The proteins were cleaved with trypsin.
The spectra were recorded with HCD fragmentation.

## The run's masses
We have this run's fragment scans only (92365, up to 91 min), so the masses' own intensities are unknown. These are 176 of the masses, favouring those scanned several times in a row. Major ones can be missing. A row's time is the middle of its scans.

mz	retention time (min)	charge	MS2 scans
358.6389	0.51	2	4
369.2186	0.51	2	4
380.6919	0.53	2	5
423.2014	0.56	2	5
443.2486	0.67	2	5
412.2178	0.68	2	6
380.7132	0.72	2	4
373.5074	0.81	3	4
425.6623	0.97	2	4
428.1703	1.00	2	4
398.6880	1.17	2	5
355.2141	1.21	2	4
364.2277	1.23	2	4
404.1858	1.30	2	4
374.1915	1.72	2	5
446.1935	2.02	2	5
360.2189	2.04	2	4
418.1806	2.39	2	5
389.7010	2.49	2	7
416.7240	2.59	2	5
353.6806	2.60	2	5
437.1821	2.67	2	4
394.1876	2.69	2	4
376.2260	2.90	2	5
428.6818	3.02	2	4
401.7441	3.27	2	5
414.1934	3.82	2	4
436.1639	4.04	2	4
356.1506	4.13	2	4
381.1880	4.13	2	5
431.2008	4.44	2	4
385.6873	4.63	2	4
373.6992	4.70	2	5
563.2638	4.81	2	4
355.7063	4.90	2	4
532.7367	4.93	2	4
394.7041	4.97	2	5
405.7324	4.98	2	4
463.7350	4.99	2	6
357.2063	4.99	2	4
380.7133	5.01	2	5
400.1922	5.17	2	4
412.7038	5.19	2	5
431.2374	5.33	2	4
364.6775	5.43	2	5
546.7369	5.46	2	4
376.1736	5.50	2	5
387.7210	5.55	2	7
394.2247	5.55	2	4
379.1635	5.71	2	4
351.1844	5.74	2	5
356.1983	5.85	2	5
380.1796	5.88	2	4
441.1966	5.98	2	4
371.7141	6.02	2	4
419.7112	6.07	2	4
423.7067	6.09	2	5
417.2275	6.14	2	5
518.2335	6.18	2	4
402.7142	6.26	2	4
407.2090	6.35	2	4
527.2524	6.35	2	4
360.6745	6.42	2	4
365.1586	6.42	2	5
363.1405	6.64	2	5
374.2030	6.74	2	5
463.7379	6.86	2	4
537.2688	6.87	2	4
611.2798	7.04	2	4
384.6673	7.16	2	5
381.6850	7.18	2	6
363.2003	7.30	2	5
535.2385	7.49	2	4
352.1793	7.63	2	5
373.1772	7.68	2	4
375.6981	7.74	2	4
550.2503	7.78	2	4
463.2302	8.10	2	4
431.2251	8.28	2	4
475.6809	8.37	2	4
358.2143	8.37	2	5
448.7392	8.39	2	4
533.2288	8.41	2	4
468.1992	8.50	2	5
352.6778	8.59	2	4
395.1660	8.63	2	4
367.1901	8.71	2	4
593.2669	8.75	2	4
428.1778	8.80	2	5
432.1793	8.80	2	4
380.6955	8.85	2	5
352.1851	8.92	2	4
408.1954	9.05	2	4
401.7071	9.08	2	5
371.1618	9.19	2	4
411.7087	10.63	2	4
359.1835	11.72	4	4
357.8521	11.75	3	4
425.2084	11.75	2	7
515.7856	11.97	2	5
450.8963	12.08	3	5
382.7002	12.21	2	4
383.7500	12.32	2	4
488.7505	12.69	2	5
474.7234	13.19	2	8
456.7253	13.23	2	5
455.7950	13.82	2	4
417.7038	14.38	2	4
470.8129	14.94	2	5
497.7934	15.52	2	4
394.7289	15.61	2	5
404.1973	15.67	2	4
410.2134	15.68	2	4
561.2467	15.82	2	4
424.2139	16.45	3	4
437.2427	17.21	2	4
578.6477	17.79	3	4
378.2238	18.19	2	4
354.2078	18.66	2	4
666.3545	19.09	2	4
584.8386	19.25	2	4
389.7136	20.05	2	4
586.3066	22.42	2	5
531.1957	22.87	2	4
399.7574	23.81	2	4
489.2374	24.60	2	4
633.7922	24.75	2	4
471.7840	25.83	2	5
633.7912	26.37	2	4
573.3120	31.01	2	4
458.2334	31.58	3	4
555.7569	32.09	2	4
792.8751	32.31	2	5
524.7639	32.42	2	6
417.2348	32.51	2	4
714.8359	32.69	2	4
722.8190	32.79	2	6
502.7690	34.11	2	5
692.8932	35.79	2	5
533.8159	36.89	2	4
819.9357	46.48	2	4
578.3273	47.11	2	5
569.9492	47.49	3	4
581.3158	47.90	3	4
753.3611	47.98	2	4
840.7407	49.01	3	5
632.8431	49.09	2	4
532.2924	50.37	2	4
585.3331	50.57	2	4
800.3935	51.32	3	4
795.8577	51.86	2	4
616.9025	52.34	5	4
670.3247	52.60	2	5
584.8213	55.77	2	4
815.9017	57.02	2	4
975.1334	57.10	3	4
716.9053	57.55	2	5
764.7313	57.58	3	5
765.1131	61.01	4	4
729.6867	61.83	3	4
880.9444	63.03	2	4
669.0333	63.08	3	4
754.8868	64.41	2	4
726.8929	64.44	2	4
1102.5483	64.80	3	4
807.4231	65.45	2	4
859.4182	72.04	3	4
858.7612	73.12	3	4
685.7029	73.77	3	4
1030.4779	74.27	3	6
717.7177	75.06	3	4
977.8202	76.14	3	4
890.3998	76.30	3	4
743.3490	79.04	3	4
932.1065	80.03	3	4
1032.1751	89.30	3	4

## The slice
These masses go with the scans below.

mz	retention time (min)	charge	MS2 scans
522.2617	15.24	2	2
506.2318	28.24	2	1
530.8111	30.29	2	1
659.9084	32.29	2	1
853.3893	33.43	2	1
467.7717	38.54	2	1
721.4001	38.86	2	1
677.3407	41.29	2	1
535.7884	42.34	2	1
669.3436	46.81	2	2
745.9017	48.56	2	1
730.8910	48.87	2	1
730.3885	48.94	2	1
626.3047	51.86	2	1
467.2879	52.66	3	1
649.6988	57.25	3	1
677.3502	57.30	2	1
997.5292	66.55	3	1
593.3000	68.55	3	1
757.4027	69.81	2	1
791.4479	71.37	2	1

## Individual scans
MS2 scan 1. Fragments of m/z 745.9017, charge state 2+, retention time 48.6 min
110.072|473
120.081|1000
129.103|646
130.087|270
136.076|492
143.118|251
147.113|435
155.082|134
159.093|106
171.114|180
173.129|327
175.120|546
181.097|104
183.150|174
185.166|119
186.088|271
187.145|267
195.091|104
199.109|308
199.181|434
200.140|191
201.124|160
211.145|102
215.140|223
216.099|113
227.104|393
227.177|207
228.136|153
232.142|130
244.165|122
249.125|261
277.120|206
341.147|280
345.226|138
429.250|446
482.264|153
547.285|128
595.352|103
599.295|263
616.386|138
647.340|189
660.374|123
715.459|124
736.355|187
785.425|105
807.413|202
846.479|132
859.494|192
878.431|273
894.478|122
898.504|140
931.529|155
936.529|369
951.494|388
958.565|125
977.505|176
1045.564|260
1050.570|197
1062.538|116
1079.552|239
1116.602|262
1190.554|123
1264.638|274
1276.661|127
Fragment matches: 147.113 y1, 482.264 y4, 595.352 y5, 936.529 y8, 1050.570 y9, 1276.661 y11, 215.140 b2, 129.103 y1-H2O, 130.087 y1-NH3, 200.140 y2-H2O, 201.124 y2-NH3, 187.145 a2, 341.147 int(PEN), 136.076 imm(Y)
Top candidate: ITPENPMLITYAK
Match probability: 99%
Next best: none found

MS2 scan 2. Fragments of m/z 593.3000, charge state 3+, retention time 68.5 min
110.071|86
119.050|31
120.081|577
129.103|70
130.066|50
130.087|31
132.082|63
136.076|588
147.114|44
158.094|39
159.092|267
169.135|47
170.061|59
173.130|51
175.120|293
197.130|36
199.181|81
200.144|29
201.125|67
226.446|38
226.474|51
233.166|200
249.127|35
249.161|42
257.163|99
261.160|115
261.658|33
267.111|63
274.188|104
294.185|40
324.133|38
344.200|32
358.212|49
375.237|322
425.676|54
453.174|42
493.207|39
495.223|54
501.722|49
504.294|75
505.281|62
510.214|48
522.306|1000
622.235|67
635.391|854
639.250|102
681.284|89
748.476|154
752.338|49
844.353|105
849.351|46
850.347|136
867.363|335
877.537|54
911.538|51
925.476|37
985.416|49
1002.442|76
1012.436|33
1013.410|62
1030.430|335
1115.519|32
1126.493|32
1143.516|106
Fragment matches: 175.120 y1, 274.188 y2, 375.237 y3, 522.306 y4, 261.658 y4(2+), 635.391 y5, 748.476 y6, 911.538 y7, 510.214 b4, 639.250 b5, 752.338 b6, 867.363 b7, 1030.430 b8, 1143.516 b9, 158.094 y1-NH3, 257.163 y2-NH3, 358.212 y3-NH3, 504.294 y4-H2O, 505.281 y4-NH3, 849.351 b7-H2O, 1002.442 a8, 1115.519 a9, 173.130 int(TV-CO), 201.125 int(TV), 233.166 int(LF-CO), 249.127 int(FT), 261.160 int(LF), 267.111 int(EH), 324.133 int(GEH), 453.174 int(GEHE), 495.223 int(HELD), 110.071 imm(H), 120.081 imm(F), 136.076 imm(Y), 159.092 imm(W)
Top candidate: WGEHELDYLLFTVR
Match probability: 99%
Next best: none found

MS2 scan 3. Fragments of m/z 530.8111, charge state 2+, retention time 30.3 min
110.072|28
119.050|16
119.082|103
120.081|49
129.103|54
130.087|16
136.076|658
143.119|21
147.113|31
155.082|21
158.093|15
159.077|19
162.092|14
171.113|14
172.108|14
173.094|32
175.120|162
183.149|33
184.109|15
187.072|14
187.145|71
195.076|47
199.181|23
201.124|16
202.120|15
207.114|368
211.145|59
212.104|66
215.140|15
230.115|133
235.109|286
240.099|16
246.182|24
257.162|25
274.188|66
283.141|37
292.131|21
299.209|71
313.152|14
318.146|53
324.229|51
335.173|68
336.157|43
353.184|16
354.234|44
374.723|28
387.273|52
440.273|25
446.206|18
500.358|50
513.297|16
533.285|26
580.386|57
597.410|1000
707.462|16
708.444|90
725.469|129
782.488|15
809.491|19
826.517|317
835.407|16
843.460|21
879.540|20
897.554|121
Fragment matches: 175.120 y1, 274.188 y2, 387.273 y3, 500.358 y4, 597.410 y5, 299.209 y5(2+), 725.469 y6, 826.517 y7, 897.554 y8, 235.109 b2, 336.157 b3, 158.093 y1-NH3, 257.162 y2-NH3, 580.386 y5-NH3, 708.444 y6-NH3, 809.491 y7-NH3, 879.540 y8-H2O, 440.273 y8-H2O(2+), 318.146 b3-H2O, 446.206 b4-H2O, 207.114 a2, 155.082 int(AT-H2O), 173.094 int(AT), 183.149 int(PL-CO), 202.120 int(TQ-CO), 211.145 int(PL), 212.104 int(TQ-H2O), 230.115 int(TQ), 324.229 int(PLI), 136.076 imm(Y)
Top candidate: YATQPLIVR
Match probability: 99%
Next best: none found

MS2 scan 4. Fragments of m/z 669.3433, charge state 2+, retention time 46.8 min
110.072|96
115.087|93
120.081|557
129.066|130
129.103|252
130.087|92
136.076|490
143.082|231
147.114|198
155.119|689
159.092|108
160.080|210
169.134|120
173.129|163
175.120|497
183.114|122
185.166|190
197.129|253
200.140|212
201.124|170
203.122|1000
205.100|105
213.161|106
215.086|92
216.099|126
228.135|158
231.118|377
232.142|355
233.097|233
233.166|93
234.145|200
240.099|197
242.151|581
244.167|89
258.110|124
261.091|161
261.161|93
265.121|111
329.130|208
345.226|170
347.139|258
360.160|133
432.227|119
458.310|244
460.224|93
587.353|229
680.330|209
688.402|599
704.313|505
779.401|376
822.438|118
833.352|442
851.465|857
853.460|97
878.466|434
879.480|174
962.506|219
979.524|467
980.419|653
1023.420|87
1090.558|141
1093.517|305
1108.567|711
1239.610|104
Fragment matches: 147.114 y1, 234.145 y2, 680.330 y6, 779.401 y7, 878.466 y8, 233.097 b2, 347.139 b3, 460.224 b4, 129.103 y1-H2O, 130.087 y1-NH3, 215.086 b2-H2O, 329.130 b3-H2O, 205.100 a2, 432.227 a4
Top candidate: MTNIVVSDMISK
Match probability: 90%
Next best: none found
Likely interfering peptide: AAVLFEGGNWDR (2+), giving 143.082 b2, 175.120 y1, 242.151 b3, 704.313 y6, 833.352 y7, 980.419 y8, 1093.517 y9

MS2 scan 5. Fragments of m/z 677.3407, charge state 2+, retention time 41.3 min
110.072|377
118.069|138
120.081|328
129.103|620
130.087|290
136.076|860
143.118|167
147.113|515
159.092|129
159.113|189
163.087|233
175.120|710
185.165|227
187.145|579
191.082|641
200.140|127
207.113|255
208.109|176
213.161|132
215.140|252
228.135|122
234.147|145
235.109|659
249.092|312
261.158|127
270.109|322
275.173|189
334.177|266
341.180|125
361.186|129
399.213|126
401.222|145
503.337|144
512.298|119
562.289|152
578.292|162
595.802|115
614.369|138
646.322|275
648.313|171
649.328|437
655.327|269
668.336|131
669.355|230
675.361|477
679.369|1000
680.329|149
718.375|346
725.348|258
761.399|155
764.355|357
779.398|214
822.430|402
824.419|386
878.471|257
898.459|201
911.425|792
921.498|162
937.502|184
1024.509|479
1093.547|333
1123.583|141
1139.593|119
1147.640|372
Compared with scan 4, the neutral mass is about 15.99 Da heavier. Shared peaks include that scan's y1, y2, y6, y7 and y8. Shifted by that mass: scan 4's b2 to 249.092.
Fragment matches: 147.113 y1, 234.147 y2, 680.329 y6, 779.398 y7, 878.471 y8, 249.092 b2, 761.399 b7, 129.103 y1-H2O, 130.087 y1-NH3, 668.336 prec-H2O(2+)
Top candidate: M(+15.99)TNIVVSDMISK
Match probability: 90%
Next best: none found

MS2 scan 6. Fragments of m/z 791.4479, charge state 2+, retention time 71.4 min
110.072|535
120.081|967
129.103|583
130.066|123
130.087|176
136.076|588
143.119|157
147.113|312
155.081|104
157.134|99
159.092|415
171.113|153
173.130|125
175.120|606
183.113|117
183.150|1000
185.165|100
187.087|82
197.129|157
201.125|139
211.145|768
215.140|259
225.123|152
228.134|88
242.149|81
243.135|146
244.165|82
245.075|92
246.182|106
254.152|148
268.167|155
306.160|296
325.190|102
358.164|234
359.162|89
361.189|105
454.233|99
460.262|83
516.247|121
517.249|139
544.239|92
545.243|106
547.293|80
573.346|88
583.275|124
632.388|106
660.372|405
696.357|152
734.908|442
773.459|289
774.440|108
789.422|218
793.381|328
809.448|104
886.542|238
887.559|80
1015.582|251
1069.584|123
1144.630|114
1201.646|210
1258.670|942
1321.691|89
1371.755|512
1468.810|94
Fragment matches: 175.120 y1, 361.189 y3, 573.346 y5, 660.372 y6, 773.459 y7, 886.542 y8, 1015.582 y9, 1144.630 y10, 1201.646 y11, 1258.670 y12, 1371.755 y13, 1468.810 y14, 734.908 y14(2+), 211.145 b2, 696.357 b7, 809.448 b8, 183.150 a2, 143.119 int(LG-CO), 171.113 int(LG), 173.130 int(IS-CO), 183.113 int(IS-H2O), 201.125 int(IS), 215.140 int(EL-CO), 225.123 int(EL-H2O), 228.134 int(LGG), 243.135 int(EL), 268.167 int(PLG), 325.190 int(PLGG), 454.233 int(PLGGE), 583.275 int(PLGGEE)
Top candidate: IPLGGEELISLVADR
Match probability: 99%
Next best: none found

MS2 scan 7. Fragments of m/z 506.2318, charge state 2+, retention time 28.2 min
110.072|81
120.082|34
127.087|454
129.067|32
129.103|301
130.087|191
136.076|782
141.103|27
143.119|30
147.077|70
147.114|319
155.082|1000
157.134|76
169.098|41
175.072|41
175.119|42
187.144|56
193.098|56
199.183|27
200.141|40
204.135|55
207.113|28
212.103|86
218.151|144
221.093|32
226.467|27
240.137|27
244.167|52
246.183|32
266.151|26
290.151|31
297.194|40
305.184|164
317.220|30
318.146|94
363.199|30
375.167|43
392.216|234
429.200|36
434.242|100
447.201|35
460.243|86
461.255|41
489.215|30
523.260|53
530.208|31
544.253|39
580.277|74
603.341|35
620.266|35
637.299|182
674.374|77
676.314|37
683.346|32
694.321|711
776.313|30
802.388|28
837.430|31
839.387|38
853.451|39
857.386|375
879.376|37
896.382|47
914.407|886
Fragment matches: 147.114 y1, 218.151 y2, 305.184 y3, 392.216 y4, 523.260 y5, 580.277 y6, 637.299 y7, 694.321 y8, 857.386 y9, 429.200 y9(2+), 914.407 y10, 155.082 b2, 318.146 b3, 375.167 b4, 489.215 b6, 129.103 y1-H2O, 130.087 y1-NH3, 200.141 y2-H2O, 676.314 y8-H2O, 776.313 b9-H2O, 127.087 a2, 290.151 a3, 147.077 int(SS-CO), 175.072 int(SS), 193.098 int(GY-CO), 221.093 int(GY), 136.076 imm(Y)
Top candidate: PGYGGGMSSAK
Match probability: 99%
Next best: none found

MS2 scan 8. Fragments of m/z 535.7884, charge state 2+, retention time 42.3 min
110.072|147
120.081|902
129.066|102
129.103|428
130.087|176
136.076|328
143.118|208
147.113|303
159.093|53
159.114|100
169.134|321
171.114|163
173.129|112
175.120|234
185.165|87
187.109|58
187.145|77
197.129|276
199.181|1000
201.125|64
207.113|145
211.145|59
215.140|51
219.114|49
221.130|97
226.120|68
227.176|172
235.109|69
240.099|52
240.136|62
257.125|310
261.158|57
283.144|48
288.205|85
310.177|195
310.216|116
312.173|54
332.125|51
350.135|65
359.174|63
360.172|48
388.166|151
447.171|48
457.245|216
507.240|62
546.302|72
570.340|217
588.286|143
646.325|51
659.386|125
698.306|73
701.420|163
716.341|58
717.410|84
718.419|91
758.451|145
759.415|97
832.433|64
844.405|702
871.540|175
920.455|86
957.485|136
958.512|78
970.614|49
Fragment matches: 147.113 y1, 310.177 y2, 457.245 y3, 588.286 y4, 716.341 y5, 844.405 y7, 957.485 y8, 227.176 b2, 129.103 y1-H2O, 130.087 y1-NH3, 199.181 a2, 129.066 int(GA), 143.118 int(IG-CO), 171.114 int(IG), 257.125 int(GAQ), 388.166 int(GAQM), 120.081 imm(F), 136.076 imm(Y)
Top candidate: IIGAQMFYK
Match probability: 99%
Next best: none found

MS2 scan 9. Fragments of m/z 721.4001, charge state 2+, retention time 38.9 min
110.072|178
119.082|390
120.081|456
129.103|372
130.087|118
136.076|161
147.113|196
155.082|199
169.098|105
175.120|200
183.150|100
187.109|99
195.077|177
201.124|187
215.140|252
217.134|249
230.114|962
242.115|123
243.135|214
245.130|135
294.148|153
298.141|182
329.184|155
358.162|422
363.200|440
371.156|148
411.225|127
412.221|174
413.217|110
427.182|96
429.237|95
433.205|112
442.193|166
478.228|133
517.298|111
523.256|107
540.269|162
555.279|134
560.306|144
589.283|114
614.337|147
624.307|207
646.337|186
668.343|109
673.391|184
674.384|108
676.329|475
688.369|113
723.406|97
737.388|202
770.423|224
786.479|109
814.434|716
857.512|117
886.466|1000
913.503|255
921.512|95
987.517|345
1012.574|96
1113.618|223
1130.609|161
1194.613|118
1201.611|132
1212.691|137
Fragment matches: 147.113 y1, 517.298 y4, 646.337 y5, 814.434 y7, 913.503 y8, 1012.574 y9, 1113.618 y10, 1212.691 y11, 230.114 b2, 329.184 b3, 129.103 y1-H2O, 130.087 y1-NH3, 412.221 b4-H2O, 298.141 int(PAE), 411.225 int(PAEL), 540.269 int(PAELE)
Top candidate: TQVTVVPAELEQK
Match probability: 99%
Next best: none found
Likely interfering peptide: IEDVTPIPTDSTR (2+), giving 175.120 y1, 243.135 b2, 358.162 b3, 363.200 y3, 478.228 y4, 676.329 y6, 886.466 y8, 987.517 y9, 1201.611 y11

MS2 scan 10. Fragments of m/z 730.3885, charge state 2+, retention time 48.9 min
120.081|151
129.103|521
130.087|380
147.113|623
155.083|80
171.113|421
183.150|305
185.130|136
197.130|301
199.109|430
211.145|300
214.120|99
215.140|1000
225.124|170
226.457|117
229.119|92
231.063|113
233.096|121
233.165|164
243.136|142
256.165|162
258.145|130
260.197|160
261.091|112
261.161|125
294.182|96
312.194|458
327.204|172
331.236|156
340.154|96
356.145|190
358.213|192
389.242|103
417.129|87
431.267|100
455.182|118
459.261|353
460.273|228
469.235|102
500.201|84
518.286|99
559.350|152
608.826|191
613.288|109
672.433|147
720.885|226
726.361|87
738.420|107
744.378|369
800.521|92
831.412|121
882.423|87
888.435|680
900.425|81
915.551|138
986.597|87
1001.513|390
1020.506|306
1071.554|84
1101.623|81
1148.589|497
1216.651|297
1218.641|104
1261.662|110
Fragment matches: 147.113 y1, 389.242 y3, 518.286 y4, 744.378 y6, 831.412 y7, 888.435 y8, 1001.513 y9, 1148.589 y10, 1261.662 y11, 199.109 b2, 312.194 b3, 459.261 b4, 129.103 y1-H2O, 130.087 y1-NH3, 258.145 y2-H2O, 294.182 b3-H2O, 171.113 a2, 431.267 a4, 183.150 int(PI-CO), 211.145 int(PI), 215.140 int(EI-CO), 225.124 int(EI-H2O), 233.165 int(IF-CO), 243.136 int(EI), 261.161 int(IF), 356.145 int(PEE), 358.213 int(PIF), 469.235 int(PEEI), 120.081 imm(F)
Top candidate: TPIFIGSPEEIEK
Match probability: 99%
Next best: none found

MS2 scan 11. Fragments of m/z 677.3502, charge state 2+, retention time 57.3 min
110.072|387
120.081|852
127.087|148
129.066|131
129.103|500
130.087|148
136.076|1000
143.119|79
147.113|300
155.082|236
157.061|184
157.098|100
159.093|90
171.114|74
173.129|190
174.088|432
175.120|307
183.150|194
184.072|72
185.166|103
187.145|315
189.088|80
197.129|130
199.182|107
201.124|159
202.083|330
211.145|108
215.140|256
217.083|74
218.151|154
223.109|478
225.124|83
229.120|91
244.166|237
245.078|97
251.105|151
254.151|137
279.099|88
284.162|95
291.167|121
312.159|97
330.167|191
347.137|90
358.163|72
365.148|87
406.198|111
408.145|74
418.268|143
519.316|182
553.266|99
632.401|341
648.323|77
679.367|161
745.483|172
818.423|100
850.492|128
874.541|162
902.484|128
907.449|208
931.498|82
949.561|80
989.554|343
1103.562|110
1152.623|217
Fragment matches: 147.113 y1, 218.151 y2, 418.268 y4, 519.316 y5, 632.401 y6, 745.483 y7, 989.554 y9, 1152.623 y10, 202.083 b2, 365.148 b3, 129.103 y1-H2O, 130.087 y1-NH3, 201.124 y2-NH3, 184.072 b2-H2O, 347.137 b3-H2O, 174.088 a2, 358.163 int(DEI), 408.145 int(YDE), 136.076 imm(Y)
Top candidate: NSYDEILTSLAK
Match probability: 99%
Next best: none found

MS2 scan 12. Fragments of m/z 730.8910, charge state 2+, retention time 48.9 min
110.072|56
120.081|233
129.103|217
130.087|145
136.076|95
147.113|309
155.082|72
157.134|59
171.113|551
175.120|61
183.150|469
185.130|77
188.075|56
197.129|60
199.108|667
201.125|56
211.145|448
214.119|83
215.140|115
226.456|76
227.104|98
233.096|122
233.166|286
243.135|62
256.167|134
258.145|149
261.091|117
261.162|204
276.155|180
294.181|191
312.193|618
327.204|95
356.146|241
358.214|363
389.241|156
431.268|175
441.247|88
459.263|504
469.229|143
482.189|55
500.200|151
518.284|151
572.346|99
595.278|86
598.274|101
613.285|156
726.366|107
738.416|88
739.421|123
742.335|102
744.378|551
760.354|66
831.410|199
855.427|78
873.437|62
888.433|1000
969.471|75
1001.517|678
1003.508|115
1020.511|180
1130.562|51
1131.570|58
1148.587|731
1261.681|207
Fragment matches: 147.113 y1, 276.155 y2, 389.241 y3, 518.284 y4, 744.378 y6, 831.410 y7, 888.433 y8, 1001.517 y9, 1148.587 y10, 1261.681 y11, 199.108 b2, 312.193 b3, 459.263 b4, 572.346 b5, 129.103 y1-H2O, 130.087 y1-NH3, 258.145 y2-H2O, 726.366 y6-H2O, 1131.570 y10-NH3, 294.181 b3-H2O, 441.247 b4-H2O, 171.113 a2, 431.268 a4, 183.150 int(PI-CO), 211.145 int(PI), 215.140 int(EI-CO), 227.104 int(PE), 233.166 int(IF-CO), 243.135 int(EI), 261.162 int(IF), 356.146 int(PEE), 358.214 int(PIF), 469.229 int(PEEI), 598.274 int(PEEIE), 120.081 imm(F)
Top candidate: TPIFIGSPEEIEK at M+1
Match probability: 99%
Next best: none found

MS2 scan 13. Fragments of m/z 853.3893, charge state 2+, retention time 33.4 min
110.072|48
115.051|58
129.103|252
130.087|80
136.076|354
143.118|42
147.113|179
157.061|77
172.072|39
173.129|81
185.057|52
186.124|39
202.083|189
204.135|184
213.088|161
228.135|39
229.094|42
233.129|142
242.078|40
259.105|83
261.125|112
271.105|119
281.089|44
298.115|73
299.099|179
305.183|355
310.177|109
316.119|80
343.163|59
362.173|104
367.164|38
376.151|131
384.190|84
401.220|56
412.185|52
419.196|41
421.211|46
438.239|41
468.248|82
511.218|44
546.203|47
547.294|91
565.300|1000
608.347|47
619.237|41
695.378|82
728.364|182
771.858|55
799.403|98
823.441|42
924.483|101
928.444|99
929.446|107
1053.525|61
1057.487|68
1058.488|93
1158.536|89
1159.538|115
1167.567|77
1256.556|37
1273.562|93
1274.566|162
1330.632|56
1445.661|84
Fragment matches: 147.113 y1, 310.177 y2, 438.239 y3, 608.347 y5, 695.378 y6, 823.441 y7, 924.483 y8, 1053.525 y9, 1167.567 y10, 1330.632 y11, 1445.661 y12, 771.858 y13(2+), 261.125 b2, 376.151 b3, 129.103 y1-H2O, 130.087 y1-NH3, 421.211 y3-NH3, 233.129 a2, 619.237 int(PDYNE), 136.076 imm(Y)
Top candidate: YPDYNETQSGLQYK
Match probability: 99%
Next best: none found

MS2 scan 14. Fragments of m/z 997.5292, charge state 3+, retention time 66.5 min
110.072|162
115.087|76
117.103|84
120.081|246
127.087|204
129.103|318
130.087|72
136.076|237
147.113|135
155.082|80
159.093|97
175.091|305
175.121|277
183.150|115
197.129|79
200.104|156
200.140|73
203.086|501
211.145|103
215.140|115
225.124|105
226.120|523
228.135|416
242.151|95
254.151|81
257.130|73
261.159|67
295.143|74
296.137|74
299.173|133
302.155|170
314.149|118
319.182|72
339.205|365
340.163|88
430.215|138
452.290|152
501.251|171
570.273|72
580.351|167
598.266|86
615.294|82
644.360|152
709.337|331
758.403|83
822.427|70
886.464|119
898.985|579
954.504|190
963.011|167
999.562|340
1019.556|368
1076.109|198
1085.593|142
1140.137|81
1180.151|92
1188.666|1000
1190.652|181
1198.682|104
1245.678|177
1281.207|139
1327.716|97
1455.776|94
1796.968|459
Fragment matches: 175.121 y1, 644.360 y5, 758.403 y6, 886.464 y7, 1085.593 y9, 1198.682 y10, 1327.716 y11, 1455.776 y12, 1796.968 y15, 898.985 y15(2+), 963.011 y16(2+), 1019.556 y17(2+), 1076.109 y18(2+), 1140.137 y19(2+), 1188.666 y20(2+), 1245.678 y21(2+), 1281.207 y22(2+), 203.086 b2, 302.155 b3, 430.215 b4, 501.251 b5, 615.294 b6, 954.504 y16-NH3(2+), 1180.151 y20-NH3(2+), 598.266 b6-NH3, 175.091 a2, 200.104 int(QA), 200.140 int(GK(+14.02)), 226.120 int(PQ), 228.135 int(VQ), 242.151 int(QI), 299.173 int(VQA), 314.149 int(QAN), 339.205 int(PQI), 340.163 int(NPQ), 452.290 int(PQIL), 580.351 int(PQILQ)
Top candidate: AMVQANPQILQPMLQELGK(+14.02)QNPQLMR
Match probability: 85%
Next best: none found

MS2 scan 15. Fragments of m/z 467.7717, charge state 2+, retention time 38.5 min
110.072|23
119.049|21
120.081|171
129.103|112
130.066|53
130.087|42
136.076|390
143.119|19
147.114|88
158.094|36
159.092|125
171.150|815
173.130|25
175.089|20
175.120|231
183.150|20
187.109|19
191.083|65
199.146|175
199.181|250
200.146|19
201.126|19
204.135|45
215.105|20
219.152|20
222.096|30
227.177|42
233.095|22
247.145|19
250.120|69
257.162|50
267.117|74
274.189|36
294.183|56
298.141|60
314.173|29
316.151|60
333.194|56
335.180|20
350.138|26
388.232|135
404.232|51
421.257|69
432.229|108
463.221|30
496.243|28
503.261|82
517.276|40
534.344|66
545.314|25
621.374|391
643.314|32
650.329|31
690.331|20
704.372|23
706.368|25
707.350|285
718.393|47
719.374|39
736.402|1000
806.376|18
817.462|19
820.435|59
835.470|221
Fragment matches: 175.120 y1, 274.189 y2, 421.257 y3, 534.344 y4, 621.374 y5, 736.402 y6, 835.470 y7, 199.146 b2, 314.173 b3, 158.094 y1-NH3, 257.162 y2-NH3, 404.232 y3-NH3, 718.393 y6-H2O, 719.374 y6-NH3, 817.462 y7-H2O, 171.150 a2, 173.130 int(SL-CO), 187.109 int(VD-CO), 201.126 int(SL), 215.105 int(VD), 219.152 int(FV-CO), 247.145 int(FV), 298.141 int(DSL-H2O), 316.151 int(DSL), 463.221 int(DSLF), 120.081 imm(F)
Top candidate: VVDSLFVR
Match probability: 99%
Next best: none found
Likely interfering peptide: IIGFDNVR (2+), giving 227.177 b2, 388.232 y3, 503.261 y4, 650.329 y5, 707.350 y6, 820.435 y7

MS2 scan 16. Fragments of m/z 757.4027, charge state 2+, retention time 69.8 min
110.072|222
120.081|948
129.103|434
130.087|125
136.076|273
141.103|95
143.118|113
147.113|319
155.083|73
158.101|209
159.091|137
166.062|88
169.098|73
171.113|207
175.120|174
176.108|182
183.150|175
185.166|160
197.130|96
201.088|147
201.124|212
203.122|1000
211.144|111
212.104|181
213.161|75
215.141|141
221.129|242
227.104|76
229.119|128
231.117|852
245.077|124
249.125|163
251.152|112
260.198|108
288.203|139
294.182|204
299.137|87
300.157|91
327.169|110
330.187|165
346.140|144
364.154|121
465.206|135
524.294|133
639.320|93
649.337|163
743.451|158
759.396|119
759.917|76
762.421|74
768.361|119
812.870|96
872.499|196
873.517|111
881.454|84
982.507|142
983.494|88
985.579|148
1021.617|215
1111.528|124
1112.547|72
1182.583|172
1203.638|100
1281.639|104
Fragment matches: 147.113 y1, 260.198 y2, 1021.617 y9, 249.125 b2, 364.154 b3, 129.103 y1-H2O, 130.087 y1-NH3, 231.117 b2-H2O, 346.140 b3-H2O, 221.129 a2, 649.337 int(PGFYLA), 120.081 imm(F), 136.076 imm(Y)
Top candidate: FTDEPGFYLAILK
Match probability: 90%
Next best: none found

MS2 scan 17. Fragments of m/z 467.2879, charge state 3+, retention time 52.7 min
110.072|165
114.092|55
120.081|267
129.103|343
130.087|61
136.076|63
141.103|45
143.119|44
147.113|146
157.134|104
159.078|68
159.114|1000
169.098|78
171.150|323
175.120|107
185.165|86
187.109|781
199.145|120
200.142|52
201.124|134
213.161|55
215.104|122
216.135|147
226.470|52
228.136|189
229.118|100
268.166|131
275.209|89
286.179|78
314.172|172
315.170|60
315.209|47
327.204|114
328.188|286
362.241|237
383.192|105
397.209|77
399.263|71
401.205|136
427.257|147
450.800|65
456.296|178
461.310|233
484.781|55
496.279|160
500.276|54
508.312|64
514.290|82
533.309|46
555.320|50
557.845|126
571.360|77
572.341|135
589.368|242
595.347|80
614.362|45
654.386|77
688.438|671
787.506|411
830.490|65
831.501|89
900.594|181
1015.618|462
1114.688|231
Fragment matches: 147.113 y1, 275.209 y2, 362.241 y3, 461.310 y4, 589.368 y5, 688.438 y6, 787.506 y7, 900.594 y8, 450.800 y8(2+), 1015.618 y9, 508.312 y9(2+), 1114.688 y10, 557.845 y10(2+), 187.109 b2, 286.179 b3, 500.276 b5, 129.103 y1-H2O, 130.087 y1-NH3, 571.360 y5-H2O, 572.341 y5-NH3, 169.098 b2-H2O, 268.166 b3-H2O, 595.347 b6-H2O, 159.114 a2, 171.150 int(VV-CO), 185.165 int(LV-CO), 199.145 int(VV), 200.142 int(VQ-CO), 201.124 int(DL-CO), 213.161 int(LV), 215.104 int(VD), 216.135 int(SK), 228.136 int(VQ), 229.118 int(DL), 314.172 int(VVD), 315.170 int(QVS), 327.204 int(VVQ), 328.188 int(VDL), 401.205 int(SVVD), 427.257 int(VVDL)
Top candidate: VSVVDLVVQVSKK
Match probability: 99%
Next best: none found

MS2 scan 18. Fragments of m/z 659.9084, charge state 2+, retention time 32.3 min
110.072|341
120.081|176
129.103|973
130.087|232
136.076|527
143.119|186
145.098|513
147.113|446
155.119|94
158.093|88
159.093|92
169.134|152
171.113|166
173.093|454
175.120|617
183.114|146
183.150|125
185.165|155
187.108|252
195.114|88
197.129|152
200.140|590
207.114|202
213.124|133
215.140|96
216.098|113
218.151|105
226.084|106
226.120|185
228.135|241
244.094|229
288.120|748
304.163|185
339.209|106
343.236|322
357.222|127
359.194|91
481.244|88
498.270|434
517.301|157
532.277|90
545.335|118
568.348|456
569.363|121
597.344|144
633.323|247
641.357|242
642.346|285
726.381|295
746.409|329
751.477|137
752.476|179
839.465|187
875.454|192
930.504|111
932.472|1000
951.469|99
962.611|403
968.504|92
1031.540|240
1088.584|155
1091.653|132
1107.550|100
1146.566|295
Fragment matches: 147.113 y1, 343.236 y3, 568.348 y5, 752.476 y7, 962.611 y9, 1091.653 y10, 751.477 b7, 129.103 y1-H2O, 130.087 y1-NH3, 339.209 b3-H2O
Top candidate: KVEPIALPQPVK
Match probability: 99%
Next best: none found
Likely interfering peptide: TADVGELTVEER (2+), giving 173.093 b2, 175.120 y1, 288.120 b3, 304.163 y2, 532.277 y4, 633.323 y5, 746.409 y6, 875.454 y7, 932.472 y8, 1031.540 y9, 1146.566 y10

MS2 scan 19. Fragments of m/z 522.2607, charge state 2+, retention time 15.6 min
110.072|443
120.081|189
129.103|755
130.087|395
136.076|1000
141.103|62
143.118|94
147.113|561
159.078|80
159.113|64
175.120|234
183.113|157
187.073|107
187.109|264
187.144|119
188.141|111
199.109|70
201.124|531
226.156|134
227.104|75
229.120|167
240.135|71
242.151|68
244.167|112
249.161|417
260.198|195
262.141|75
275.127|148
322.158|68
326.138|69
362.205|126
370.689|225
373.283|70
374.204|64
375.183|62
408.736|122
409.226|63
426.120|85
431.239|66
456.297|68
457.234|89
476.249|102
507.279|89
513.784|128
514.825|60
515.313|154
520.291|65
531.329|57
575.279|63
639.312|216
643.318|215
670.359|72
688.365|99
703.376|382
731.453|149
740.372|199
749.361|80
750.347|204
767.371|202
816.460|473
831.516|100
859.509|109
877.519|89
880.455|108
Fragment matches: 147.113 y1, 362.205 y4, 476.249 y5, 639.312 y6, 767.371 y7, 880.455 y8, 129.103 y1-H2O, 130.087 y1-NH3, 201.124 y2-NH3, 749.361 y7-H2O, 750.347 y7-NH3, 375.183 y7-H2O(2+), 249.161 a2, 136.076 imm(Y)
Top candidate: YLQYNSGAK
Match probability: 99%
Next best: none found

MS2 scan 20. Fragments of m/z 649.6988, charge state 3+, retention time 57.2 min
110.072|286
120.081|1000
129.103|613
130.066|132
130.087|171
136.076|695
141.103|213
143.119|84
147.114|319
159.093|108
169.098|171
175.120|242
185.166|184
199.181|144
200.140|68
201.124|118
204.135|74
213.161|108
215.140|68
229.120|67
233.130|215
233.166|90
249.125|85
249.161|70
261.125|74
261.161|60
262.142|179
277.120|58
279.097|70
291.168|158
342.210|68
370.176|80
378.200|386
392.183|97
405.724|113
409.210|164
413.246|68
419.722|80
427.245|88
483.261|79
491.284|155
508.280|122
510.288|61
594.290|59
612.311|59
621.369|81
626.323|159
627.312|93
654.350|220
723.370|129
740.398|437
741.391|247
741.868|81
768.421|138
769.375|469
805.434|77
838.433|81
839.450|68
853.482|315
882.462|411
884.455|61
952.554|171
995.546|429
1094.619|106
Fragment matches: 147.114 y1, 204.135 y2, 291.168 y3, 378.200 y4, 491.284 y5, 654.350 y6, 769.375 y7, 882.462 y8, 995.546 y9, 1094.619 y10, 740.398 b7, 853.482 b8, 427.245 b8(2+), 952.554 b9, 129.103 y1-H2O, 130.087 y1-NH3, 723.370 b7-NH3, 185.166 int(IV-CO), 201.124 int(IS), 213.161 int(IV), 229.120 int(LD), 279.097 int(DY), 370.176 int(PSAN), 392.183 int(LDY), 483.261 int(PSANI), 136.076 imm(Y)
Top candidate: IKEPSANIVLLDYISSGK
Match probability: 99%
Next best: none found

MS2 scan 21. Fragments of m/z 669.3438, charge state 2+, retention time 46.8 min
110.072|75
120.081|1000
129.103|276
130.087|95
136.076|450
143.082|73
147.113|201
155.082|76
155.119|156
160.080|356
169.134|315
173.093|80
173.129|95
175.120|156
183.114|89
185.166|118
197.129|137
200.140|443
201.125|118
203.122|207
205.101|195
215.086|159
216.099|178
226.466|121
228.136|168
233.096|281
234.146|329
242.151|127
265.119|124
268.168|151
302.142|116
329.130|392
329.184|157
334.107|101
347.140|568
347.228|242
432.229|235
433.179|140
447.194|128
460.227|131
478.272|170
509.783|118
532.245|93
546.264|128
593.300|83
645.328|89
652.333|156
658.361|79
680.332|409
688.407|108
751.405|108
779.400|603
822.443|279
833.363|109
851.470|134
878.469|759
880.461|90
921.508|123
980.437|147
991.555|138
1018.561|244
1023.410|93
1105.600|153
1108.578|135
The same precursor as scan 4 and at about the same time. Shared peaks include scan 4's b2, b3, b4, y1, y2, y6, y7 and y8.
Fragment matches: 147.113 y1, 234.146 y2, 347.228 y3, 478.272 y4, 593.300 y5, 680.332 y6, 779.400 y7, 878.469 y8, 991.555 y9, 1105.600 y10, 233.096 b2, 347.140 b3, 460.227 b4, 658.361 b6, 129.103 y1-H2O, 130.087 y1-NH3, 215.086 b2-H2O, 329.130 b3-H2O, 205.101 a2, 432.229 a4, 329.184 int(TNI), 334.107 int(SDM), 433.179 int(VSDM), 447.194 int(SDMI)
Top candidate: MTNIVVSDMISK
Match probability: 99%
Next best: none found

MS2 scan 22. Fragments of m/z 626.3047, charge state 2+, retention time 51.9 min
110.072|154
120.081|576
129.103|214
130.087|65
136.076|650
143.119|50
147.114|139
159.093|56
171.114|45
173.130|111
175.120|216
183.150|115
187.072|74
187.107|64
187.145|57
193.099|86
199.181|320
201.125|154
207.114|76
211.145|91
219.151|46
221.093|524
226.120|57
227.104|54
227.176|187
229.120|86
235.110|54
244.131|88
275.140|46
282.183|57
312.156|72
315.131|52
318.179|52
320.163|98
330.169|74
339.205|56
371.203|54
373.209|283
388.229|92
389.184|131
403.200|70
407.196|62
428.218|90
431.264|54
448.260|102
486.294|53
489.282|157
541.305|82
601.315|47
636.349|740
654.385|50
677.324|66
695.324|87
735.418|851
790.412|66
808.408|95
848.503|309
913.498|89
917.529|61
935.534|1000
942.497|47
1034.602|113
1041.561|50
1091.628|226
Fragment matches: 147.114 y1, 318.179 y3, 431.264 y4, 677.324 y6, 790.412 y7, 187.072 b2, 129.103 y1-H2O, 130.087 y1-NH3, 244.131 y2-NH3, 330.169 y6-H2O(2+), 120.081 imm(F)
Top candidate: EGFQLMDIGNK
Match probability: 85%
Next best: none found

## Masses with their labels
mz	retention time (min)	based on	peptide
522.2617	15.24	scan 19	YLQYNSGAK
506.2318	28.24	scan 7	PGYGGGMSSAK
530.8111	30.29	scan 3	YATQPLIVR
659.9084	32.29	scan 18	KVEPIALPQPVK
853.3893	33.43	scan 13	YPDYNETQSGLQYK
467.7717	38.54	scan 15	VVDSLFVR
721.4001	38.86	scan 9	TQVTVVPAELEQK
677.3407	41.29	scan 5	M(+15.99)TNIVVSDMISK
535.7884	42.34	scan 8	IIGAQMFYK
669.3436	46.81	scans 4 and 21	MTNIVVSDMISK
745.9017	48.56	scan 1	ITPENPMLITYAK
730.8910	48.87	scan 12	TPIFIGSPEEIEK at M+1
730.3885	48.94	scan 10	TPIFIGSPEEIEK
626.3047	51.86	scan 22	EGFQLMDIGNK
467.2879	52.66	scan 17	VSVVDLVVQVSKK
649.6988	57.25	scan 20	IKEPSANIVLLDYISSGK
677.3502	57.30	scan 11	NSYDEILTSLAK
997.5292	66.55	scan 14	AMVQANPQILQPMLQELGK(+14.02)QNPQLMR
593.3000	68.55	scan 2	WGEHELDYLLFTVR
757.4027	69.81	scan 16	FTDEPGFYLAILK
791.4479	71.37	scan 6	IPLGGEELISLVADR